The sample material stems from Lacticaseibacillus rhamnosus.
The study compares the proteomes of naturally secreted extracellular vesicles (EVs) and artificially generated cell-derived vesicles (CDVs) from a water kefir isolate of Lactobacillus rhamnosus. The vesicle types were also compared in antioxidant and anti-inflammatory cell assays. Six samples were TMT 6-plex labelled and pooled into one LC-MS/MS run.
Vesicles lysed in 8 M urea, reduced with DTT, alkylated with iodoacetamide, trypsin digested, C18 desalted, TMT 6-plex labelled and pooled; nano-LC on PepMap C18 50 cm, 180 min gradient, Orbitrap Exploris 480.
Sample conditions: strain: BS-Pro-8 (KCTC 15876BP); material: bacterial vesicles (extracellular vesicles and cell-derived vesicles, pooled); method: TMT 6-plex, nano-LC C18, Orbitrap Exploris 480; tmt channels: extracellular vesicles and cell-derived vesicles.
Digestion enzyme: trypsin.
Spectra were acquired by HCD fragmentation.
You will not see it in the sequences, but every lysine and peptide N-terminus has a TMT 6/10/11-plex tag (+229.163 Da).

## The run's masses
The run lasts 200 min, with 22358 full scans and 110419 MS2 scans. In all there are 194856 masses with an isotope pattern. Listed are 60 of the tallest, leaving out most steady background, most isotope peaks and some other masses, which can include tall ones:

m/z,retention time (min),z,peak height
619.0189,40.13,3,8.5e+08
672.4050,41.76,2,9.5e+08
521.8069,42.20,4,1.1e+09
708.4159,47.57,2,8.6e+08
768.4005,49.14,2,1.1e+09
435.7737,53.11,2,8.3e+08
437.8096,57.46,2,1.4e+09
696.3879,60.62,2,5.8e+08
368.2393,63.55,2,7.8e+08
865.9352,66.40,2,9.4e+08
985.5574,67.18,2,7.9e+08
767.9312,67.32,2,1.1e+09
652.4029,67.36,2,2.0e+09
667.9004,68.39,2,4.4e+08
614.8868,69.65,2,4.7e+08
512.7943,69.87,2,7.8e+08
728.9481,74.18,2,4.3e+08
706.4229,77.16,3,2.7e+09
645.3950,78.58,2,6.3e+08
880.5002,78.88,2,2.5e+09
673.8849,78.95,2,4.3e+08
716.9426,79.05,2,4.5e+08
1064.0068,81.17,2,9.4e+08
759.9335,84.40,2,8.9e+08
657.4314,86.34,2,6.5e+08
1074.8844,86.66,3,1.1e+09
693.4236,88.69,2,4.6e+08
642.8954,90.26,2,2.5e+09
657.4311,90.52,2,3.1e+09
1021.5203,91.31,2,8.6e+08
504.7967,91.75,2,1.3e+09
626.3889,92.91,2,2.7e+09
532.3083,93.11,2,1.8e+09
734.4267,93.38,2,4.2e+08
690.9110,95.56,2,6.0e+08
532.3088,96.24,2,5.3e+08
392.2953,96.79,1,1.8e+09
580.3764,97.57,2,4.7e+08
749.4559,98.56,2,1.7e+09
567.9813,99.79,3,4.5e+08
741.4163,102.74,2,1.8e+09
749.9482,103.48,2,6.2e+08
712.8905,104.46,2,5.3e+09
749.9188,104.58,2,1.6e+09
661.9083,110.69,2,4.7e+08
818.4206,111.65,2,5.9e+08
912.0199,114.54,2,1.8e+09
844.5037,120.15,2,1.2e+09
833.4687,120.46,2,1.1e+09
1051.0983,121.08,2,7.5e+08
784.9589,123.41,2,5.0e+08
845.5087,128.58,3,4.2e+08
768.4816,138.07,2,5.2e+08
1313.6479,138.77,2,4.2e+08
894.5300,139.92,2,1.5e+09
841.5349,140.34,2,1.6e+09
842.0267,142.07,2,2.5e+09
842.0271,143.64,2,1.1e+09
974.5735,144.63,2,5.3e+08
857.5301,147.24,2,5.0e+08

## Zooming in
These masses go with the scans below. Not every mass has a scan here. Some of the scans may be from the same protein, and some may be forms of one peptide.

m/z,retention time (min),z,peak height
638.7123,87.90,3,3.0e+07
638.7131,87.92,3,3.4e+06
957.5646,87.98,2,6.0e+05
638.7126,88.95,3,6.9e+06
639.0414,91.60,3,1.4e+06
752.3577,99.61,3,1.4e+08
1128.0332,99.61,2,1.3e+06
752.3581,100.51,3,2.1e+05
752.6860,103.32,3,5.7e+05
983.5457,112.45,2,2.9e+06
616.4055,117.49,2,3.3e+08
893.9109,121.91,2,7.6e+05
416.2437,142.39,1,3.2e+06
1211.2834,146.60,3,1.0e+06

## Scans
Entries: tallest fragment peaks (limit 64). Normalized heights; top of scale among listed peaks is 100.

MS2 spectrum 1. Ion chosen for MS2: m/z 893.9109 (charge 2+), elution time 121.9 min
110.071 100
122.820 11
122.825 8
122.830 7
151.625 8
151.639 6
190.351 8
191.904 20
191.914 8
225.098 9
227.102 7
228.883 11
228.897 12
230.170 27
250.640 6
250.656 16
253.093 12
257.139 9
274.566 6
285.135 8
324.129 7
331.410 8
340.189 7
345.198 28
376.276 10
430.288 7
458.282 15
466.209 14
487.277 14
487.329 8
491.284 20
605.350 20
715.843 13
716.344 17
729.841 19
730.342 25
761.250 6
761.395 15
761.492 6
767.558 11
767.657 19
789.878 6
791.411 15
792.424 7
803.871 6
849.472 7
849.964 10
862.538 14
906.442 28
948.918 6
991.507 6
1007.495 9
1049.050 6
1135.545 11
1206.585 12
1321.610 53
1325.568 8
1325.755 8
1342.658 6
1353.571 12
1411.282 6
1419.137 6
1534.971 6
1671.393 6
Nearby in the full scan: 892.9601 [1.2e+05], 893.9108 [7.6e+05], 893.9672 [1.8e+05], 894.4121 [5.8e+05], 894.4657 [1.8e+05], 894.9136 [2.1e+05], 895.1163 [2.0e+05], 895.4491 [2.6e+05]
Annotation:
m/z 466.209: y3+
m/z 345.198: b1+
m/z 458.282: b2+
m/z 605.350: b3+
m/z 791.411: b5+
m/z 906.442: b6+
m/z 1007.495: b7+
m/z 1135.545: b8+
m/z 1206.585: b9+
m/z 1321.610: b10+
m/z 729.841: b11++
m/z 430.288: a2+
m/z 324.129: internal ADH
m/z 110.071: immonium H
m/z 230.170: intact tag
m/z 730.342: b11++ iso1
Suggested sequence: DIFGEDTQADHFY
Probability correct: 99%
Source protein: Dipeptidase (BWR10_00190, A0A508YL08)

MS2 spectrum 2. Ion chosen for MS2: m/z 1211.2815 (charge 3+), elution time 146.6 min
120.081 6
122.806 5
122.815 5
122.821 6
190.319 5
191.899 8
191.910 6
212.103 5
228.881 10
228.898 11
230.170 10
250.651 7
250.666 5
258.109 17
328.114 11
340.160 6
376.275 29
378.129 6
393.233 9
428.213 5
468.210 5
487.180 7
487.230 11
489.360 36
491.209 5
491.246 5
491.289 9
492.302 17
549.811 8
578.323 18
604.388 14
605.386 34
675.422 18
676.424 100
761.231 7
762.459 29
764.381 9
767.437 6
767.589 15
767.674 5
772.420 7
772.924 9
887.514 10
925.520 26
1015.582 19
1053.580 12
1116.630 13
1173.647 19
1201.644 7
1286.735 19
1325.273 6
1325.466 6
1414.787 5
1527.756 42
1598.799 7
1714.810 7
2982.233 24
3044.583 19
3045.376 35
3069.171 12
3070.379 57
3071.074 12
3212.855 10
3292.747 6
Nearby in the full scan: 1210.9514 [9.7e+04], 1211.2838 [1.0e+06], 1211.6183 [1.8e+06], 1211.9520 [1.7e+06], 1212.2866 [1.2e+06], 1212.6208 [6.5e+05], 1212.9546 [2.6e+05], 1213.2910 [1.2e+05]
Annotation:
m/z 376.275: y1+
m/z 489.360: y2+
m/z 604.388: y3+
m/z 675.422: y4+
m/z 762.459: y5+
m/z 925.520: y6+
m/z 1053.580: y7+
m/z 1527.756: y11+
m/z 764.381: y11++
m/z 1598.799: y12+
m/z 393.233: b1+
m/z 492.302: b2+
m/z 605.386: b3+
m/z 676.424: b4+
m/z 887.514: b6+
m/z 1015.582: b7+
m/z 1116.630: b8+
m/z 1173.647: b9+
m/z 1286.735: b10+
m/z 1414.787: b11+
m/z 212.103: internal PN
m/z 258.109: internal QE
m/z 328.114: internal PDD
m/z 340.160: internal PNQ
m/z 378.129: internal DFD
m/z 428.213: internal GIQE
m/z 120.081: immonium F
m/z 230.170: intact tag
Suggested sequence: YVLAPNQTGIQEIDFDAPDDFQYSADLK
Probability correct: 99%
Source protein: Dipeptidase (BWR10_00190, A0A508YL08)

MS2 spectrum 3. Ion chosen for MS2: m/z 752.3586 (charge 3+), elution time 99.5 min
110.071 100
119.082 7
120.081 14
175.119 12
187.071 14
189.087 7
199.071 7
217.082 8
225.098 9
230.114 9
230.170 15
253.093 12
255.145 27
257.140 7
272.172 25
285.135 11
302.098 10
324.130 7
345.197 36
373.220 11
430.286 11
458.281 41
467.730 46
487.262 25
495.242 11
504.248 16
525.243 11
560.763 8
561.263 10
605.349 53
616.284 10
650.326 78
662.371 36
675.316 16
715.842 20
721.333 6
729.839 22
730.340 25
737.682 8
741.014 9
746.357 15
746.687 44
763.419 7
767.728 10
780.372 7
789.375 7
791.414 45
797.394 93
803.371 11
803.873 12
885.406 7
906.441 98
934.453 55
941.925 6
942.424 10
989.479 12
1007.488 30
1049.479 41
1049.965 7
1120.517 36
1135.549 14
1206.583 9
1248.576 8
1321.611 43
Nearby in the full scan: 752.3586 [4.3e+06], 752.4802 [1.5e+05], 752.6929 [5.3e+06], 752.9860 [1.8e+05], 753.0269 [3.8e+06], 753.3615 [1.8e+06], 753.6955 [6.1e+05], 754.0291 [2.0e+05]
Relative to scan 1, the neutral mass is about 468.25 Da heavier. Recurring here: that scan's b3+, b5+, b6+, b7+, b8+, b9+, b10+ and b11++. Moved by the same mass: that scan's y3+ to 934.453 (y7+ here).
Annotation:
m/z 175.119: y1+
m/z 272.172: y2+
m/z 373.220: y3+
m/z 487.262: y4+
m/z 650.326: y5+
m/z 797.394: y6+
m/z 934.453: y7+
m/z 467.730: y7++
m/z 1049.479: y8+
m/z 525.243: y8++
m/z 1120.517: y9+
m/z 560.763: y9++
m/z 1248.576: y10+
m/z 675.316: y11++
m/z 345.197: b1+
m/z 458.281: b2+
m/z 605.349: b3+
m/z 662.371: b4+
m/z 791.414: b5+
m/z 906.441: b6+
m/z 1007.488: b7+
m/z 1135.549: b8+
m/z 1206.583: b9+
m/z 1321.611: b10+
m/z 729.839: b11++
m/z 803.371: b12++
m/z 941.925: b14++
m/z 255.145: y2-NH3+
m/z 780.372: y6-NH3+
m/z 616.284: y10-NH3++
m/z 989.479: b7-H2O+
m/z 721.333: b11-NH3++
m/z 430.286: a2+
m/z 763.419: a5+
m/z 746.357: precursor-H2O+++
m/z 746.687: precursor-NH3+++
m/z 187.071: internal GE
m/z 189.087: internal DT-CO
m/z 199.071: internal DT-H2O
m/z 217.082: internal DT
m/z 225.098: internal DH-CO
m/z 230.114: internal TQ
m/z 253.093: internal DH
m/z 257.140: internal HF-CO
m/z 285.135: internal HF
m/z 302.098: internal GED
m/z 324.130: internal ADH
m/z 110.071: immonium H
m/z 120.081: immonium F
m/z 230.170: intact tag
m/z 561.263: y9++ iso1
m/z 730.340: b11++ iso1
m/z 803.873: b12++ iso1
m/z 942.424: b14++ iso1
Suggested sequence: DIFGEDTQADHFYNTPR
Probability correct: 99%
Source protein: Dipeptidase (BWR10_00190, A0A508YL08)

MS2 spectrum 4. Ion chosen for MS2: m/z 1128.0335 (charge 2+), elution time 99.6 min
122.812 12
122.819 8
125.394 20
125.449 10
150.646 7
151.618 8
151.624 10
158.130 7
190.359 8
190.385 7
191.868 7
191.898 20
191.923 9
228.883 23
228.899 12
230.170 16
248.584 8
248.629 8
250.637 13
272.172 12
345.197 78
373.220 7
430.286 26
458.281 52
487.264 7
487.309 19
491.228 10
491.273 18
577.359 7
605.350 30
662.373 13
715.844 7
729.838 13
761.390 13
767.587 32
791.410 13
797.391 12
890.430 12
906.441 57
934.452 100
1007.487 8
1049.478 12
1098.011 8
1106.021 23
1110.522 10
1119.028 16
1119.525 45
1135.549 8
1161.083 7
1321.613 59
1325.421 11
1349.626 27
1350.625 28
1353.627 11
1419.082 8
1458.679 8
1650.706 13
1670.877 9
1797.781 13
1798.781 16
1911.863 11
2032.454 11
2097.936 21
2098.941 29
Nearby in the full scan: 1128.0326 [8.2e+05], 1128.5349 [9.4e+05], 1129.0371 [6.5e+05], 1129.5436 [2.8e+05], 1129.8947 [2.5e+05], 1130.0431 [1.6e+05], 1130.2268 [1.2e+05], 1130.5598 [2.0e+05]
The same neutral mass as scan 3, in a different charge state and at about the same time. Shared peaks include scan 3's b10+, b11++, y2+, y3+, y4+, y6+, y7+ and y8+.
Annotation:
m/z 272.172: y2+
m/z 373.220: y3+
m/z 487.264: y4+
m/z 797.391: y6+
m/z 934.452: y7+
m/z 1049.478: y8+
m/z 1349.626: y11+
m/z 1650.706: y14+
m/z 1797.781: y15+
m/z 345.197: b1+
m/z 458.281: b2+
m/z 605.350: b3+
m/z 662.373: b4+
m/z 791.410: b5+
m/z 906.441: b6+
m/z 1007.487: b7+
m/z 1135.549: b8+
m/z 1321.613: b10+
m/z 1458.679: b11+
m/z 729.838: b11++
m/z 430.286: a2+
m/z 577.359: a3+
m/z 1119.028: precursor-H2O++
m/z 1119.525: precursor-NH3++
m/z 230.170: intact tag
m/z 1350.625: y11+ iso1
m/z 1798.781: y15+ iso1
Suggested sequence: DIFGEDTQADHFYNTPR
Probability correct: 99%
Source protein: Dipeptidase (BWR10_00190, A0A508YL08)

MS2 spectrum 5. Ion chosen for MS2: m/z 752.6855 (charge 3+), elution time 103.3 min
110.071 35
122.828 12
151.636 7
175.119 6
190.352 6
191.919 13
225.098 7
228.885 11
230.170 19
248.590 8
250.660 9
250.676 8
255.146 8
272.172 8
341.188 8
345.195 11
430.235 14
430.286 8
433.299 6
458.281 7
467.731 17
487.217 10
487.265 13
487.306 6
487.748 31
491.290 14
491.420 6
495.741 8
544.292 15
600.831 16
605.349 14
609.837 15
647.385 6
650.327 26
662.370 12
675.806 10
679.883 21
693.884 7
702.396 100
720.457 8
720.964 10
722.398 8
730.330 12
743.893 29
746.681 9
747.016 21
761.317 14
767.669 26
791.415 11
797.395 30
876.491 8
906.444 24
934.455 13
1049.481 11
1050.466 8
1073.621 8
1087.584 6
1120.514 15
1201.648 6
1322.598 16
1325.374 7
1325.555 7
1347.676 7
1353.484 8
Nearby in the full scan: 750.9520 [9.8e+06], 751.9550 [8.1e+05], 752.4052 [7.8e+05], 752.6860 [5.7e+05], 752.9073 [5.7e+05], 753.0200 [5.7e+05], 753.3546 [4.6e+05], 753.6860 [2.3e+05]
Compared with scan 3, this peptide measures about 0.98 Da heavier. Shared peaks include that scan's y2+, y4+, y5+, y6+, y7+, y7++, y8+ and y9+. Moved by the same mass, divided by the ion's charge: that scan's b10+ to 1322.598, b11++ to 730.330, y11++ to 675.806.
Annotation:
m/z 175.119: y1+
m/z 272.172: y2+
m/z 487.265: y4+
m/z 650.327: y5+
m/z 797.395: y6+
m/z 934.455: y7+
m/z 467.731: y7++
m/z 1049.481: y8+
m/z 1120.514: y9+
m/z 675.806: y11++
m/z 345.195: b1+
m/z 458.281: b2+
m/z 605.349: b3+
m/z 662.370: b4+
m/z 791.415: b5+
m/z 906.444: b6+
m/z 1322.598: b10+
m/z 730.330: b11++
m/z 255.146: y2-NH3+
m/z 430.286: a2+
m/z 746.681: precursor-H2O+++
m/z 747.016: precursor-NH3+++
m/z 110.071: immonium H
m/z 230.170: intact tag
Suggested sequence: DIFGEDTQ(deam)ADHFYNTPR
Probability correct: 95%
Source protein: Dipeptidase (BWR10_00190, A0A508YL08)

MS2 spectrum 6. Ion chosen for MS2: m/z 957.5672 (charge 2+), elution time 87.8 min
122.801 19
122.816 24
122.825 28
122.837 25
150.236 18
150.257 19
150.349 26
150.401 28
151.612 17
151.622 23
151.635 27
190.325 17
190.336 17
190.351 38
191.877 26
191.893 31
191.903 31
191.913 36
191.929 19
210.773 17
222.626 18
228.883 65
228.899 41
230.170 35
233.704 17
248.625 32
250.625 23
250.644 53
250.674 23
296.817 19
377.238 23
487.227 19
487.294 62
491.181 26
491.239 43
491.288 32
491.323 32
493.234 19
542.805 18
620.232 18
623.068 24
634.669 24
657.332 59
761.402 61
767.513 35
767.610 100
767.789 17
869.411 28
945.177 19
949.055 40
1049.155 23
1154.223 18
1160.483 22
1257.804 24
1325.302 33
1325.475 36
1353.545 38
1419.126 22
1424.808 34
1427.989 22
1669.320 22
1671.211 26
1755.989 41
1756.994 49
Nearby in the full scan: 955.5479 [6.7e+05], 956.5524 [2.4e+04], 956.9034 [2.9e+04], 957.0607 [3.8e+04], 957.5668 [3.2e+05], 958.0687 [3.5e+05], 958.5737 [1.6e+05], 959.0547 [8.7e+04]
Annotation:
m/z 657.332: y5+
m/z 869.411: y7+
m/z 1424.808: y10+
m/z 377.238: b1+
m/z 1257.804: b7+
m/z 949.055: precursor-NH3++
m/z 230.170: intact tag
Suggested sequence: FIVVKPDEQPQR
Probability correct: 90%
Source protein: Dipeptidase (BWR10_00190, A0A508YL08)

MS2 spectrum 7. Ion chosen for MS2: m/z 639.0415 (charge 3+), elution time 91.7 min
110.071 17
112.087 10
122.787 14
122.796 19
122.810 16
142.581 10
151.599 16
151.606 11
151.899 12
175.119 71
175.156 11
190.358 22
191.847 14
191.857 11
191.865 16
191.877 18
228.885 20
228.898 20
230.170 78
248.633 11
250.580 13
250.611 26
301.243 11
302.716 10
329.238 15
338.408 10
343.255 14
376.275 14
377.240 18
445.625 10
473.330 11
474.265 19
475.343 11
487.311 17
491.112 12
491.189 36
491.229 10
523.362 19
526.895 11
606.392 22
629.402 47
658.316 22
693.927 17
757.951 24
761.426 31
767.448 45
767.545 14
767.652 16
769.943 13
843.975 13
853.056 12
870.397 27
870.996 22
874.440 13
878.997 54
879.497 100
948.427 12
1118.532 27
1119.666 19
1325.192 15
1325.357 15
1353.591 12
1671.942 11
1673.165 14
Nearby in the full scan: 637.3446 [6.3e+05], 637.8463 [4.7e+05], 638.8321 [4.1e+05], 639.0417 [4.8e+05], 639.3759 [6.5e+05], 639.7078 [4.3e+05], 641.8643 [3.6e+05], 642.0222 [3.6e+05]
Compared with scan 6, the neutral mass is about 0.98 Da heavier. The peaks in common include scan 6's b1+. Moved by the same mass: scan 6's y5+ to 658.316, y7+ to 870.397.
Annotation:
m/z 175.119: y1+
m/z 658.316: y5+
m/z 870.397: y7+
m/z 769.943: y11++
m/z 377.240: b1+
m/z 523.362: b5++
m/z 629.402: b7++
m/z 693.927: b8++
m/z 757.951: b9++
m/z 870.996: b11++
m/z 761.426: y11-NH3++
m/z 112.087: immonium R-NH3
m/z 230.170: intact tag
Suggested sequence: FIVVKPDEQPQ(deam)R
Probability correct: 85%
Alternatives: FIVVKPDEQ(deam)PQR, 10%
The peaks do not settle the modification site.
Source protein: Dipeptidase (BWR10_00190, A0A508YL08)

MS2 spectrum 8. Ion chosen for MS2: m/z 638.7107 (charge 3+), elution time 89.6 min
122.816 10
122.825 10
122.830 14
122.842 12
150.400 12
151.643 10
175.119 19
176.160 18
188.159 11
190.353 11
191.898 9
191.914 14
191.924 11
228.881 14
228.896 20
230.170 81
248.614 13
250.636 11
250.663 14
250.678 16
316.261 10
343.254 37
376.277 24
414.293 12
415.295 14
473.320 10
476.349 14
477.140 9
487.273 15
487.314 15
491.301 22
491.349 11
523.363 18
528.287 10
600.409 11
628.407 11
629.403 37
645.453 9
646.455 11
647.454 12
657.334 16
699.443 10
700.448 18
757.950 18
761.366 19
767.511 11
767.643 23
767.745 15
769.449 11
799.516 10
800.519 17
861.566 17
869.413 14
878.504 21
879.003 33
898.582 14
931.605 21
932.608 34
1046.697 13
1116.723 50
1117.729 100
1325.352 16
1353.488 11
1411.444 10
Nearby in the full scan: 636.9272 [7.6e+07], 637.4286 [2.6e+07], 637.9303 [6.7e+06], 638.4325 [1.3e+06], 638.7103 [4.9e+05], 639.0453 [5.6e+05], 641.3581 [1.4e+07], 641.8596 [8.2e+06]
Compared with scan 7, this peptide measures about 0.99 Da lighter. Shared peaks include that scan's b5++, b7++, b9++ and y1+. Moved by the same mass, divided by the ion's charge: scan 7's y5+ to 657.334, y7+ to 869.413, y11++ to 769.449.
Annotation:
m/z 175.119: y1+
m/z 528.287: y4+
m/z 657.334: y5+
m/z 869.413: y7+
m/z 769.449: y11++
m/z 523.363: b5++
m/z 629.403: b7++
m/z 757.950: b9++
m/z 230.170: intact tag
Suggested sequence: FIVVKPDEQPQR
Probability correct: 90%
Source protein: Dipeptidase (BWR10_00190, A0A508YL08)

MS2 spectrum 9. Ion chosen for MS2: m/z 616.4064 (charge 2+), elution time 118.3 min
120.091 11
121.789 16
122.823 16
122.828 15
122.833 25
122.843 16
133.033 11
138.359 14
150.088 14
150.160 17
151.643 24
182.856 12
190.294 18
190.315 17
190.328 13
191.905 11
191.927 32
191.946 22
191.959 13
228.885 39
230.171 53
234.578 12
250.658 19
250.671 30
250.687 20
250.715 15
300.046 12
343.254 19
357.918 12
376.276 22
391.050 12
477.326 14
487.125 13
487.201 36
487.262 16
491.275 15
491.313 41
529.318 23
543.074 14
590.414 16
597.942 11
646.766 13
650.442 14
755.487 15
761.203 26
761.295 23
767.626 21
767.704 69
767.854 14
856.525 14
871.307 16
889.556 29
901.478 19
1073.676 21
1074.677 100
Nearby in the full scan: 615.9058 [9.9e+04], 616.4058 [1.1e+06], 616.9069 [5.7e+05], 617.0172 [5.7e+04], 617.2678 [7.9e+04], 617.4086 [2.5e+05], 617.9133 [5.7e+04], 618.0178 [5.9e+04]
Annotation:
m/z 376.276: y1+
m/z 477.326: y2+
m/z 590.414: y3+
m/z 889.556: y6+
m/z 343.254: b1+
m/z 529.318: b3+
m/z 755.487: b5+
m/z 230.171: intact tag
Suggested sequence: LGELLTK
Probability correct: 90%
Source protein: Dipeptidase (BWR10_00190, A0A508YL08)

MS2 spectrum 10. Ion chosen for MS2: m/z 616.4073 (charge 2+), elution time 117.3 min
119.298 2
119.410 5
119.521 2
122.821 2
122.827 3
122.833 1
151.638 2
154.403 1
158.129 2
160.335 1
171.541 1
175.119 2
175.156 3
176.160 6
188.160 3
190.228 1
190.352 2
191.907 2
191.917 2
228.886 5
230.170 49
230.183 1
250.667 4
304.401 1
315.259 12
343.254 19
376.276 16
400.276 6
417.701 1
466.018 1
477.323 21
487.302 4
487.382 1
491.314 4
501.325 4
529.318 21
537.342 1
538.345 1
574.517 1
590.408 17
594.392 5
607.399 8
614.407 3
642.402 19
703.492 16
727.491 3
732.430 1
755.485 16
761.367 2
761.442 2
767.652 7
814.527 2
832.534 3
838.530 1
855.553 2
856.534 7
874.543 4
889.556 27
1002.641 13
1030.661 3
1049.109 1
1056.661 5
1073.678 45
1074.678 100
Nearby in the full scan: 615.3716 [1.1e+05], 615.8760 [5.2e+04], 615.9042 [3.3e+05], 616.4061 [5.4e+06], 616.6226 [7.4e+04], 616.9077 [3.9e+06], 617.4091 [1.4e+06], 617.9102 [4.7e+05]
The same precursor as scan 9. Shared peaks include scan 9's b1+, b3+, b5+, y1+, y2+, y3+ and y6+.
Annotation:
m/z 376.276: y1+
m/z 477.323: y2+
m/z 590.408: y3+
m/z 703.492: y4+
m/z 832.534: y5+
m/z 889.556: y6+
m/z 343.254: b1+
m/z 400.276: b2+
m/z 529.318: b3+
m/z 642.402: b4+
m/z 755.485: b5+
m/z 856.534: b6+
m/z 814.527: y5-H2O+
m/z 838.530: b6-H2O+
m/z 315.259: a1+
m/z 501.325: a3+
m/z 614.407: a4+
m/z 727.491: a5+
m/z 607.399: precursor-H2O++
m/z 230.170: intact tag
Suggested sequence: LGELLTK
Probability correct: 99%
Source protein: Dipeptidase (BWR10_00190, A0A508YL08)

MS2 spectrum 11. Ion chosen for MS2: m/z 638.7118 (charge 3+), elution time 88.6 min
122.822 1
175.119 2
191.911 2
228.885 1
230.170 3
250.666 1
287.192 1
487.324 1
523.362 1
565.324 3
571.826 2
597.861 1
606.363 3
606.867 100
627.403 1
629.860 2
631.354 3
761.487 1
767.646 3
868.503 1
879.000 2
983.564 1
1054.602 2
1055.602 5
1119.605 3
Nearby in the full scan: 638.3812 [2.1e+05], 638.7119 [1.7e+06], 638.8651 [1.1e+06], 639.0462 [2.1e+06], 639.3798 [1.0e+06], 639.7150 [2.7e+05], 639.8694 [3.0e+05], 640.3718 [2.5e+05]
Annotation:
m/z 175.119: y1+
m/z 523.362: b5++
m/z 230.170: intact tag
Suggested sequence: FIVVKPDEQPQR
Probability correct: 60%
Alternatives: other, 40%
Source protein: Dipeptidase (BWR10_00190, A0A508YL08), if the peptide is right

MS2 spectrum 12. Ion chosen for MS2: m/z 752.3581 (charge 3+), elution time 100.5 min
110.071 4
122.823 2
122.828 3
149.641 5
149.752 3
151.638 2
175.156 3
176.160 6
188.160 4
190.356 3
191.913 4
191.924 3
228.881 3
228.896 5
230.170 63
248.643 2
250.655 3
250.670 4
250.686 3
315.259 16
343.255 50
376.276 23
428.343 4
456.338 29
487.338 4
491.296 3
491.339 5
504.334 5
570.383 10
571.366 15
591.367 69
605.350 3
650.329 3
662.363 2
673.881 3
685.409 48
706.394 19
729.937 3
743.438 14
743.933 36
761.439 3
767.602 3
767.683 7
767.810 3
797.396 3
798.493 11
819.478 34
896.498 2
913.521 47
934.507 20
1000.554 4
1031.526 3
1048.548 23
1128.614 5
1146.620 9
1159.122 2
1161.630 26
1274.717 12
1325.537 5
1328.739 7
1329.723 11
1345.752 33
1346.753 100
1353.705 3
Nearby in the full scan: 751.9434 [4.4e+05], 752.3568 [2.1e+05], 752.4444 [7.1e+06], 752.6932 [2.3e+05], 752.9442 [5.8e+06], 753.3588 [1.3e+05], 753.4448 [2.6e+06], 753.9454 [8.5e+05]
Same neutral mass as scan 4, at another charge. The peaks in common include that scan's b3+, b4+ and y6+.
Annotation:
m/z 650.329: y5+
m/z 797.396: y6+
m/z 605.350: b3+
m/z 662.363: b4+
m/z 110.071: immonium H
m/z 230.170: intact tag
Suggested sequence: DIFGEDTQADHFYNTPR
Probability correct: 80%
Alternatives: IDFGEDTQADHFYNTPR, 5%
The peaks leave doubt about the order of one residue pair.
Source protein: Dipeptidase (BWR10_00190, A0A508YL08), if the peptide is right
Further peaks fit a co-eluting peptide: LLNDIDSQK (2+, m/z 752.44): y1+ 376.276, b2+ 456.338, y2+ 504.334, b3+ 570.383, y3+ 591.367, b4+ 685.409, y4+ 706.394, b5+ 798.493, y5+ 819.478, b6+ 913.521, y6+ 934.507, b7+ 1000.554, y7+ 1048.548, b8+ 1128.614, y8+ 1161.630

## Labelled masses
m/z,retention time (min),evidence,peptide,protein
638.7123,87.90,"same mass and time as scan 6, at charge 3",FIVVKPDEQPQR,Dipeptidase (A0A508YL08)
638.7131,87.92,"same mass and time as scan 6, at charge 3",FIVVKPDEQPQR,Dipeptidase (A0A508YL08)
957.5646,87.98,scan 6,FIVVKPDEQPQR,Dipeptidase (A0A508YL08)
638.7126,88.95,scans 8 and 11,FIVVKPDEQPQR,Dipeptidase (A0A508YL08)
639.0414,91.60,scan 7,FIVVKPDEQPQ(deam)R (site uncertain),Dipeptidase (A0A508YL08)
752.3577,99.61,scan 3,DIFGEDTQADHFYNTPR,Dipeptidase (A0A508YL08)
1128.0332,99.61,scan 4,DIFGEDTQADHFYNTPR,Dipeptidase (A0A508YL08)
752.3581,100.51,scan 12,DIFGEDTQADHFYNTPR (uncertain),"Dipeptidase (A0A508YL08), if the peptide is right"
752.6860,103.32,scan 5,DIFGEDTQ(deam)ADHFYNTPR,Dipeptidase (A0A508YL08)
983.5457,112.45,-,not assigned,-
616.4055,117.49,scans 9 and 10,LGELLTK,Dipeptidase (A0A508YL08)
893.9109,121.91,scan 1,DIFGEDTQADHFY,Dipeptidase (A0A508YL08)
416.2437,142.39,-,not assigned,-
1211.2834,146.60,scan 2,YVLAPNQTGIQEIDFDAPDDFQYSADLK,Dipeptidase (A0A508YL08)

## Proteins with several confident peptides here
- Scans 1, 2, 3, 4, 5, 6, 7, 8, 9 and 10: 5 peptides of Dipeptidase (BWR10_00190, A0A508YL08). These scans cover residues 42-53, 143-149, 187-214 and 233-249 of its 480 residues. Scans 11 and 12 may belong here too.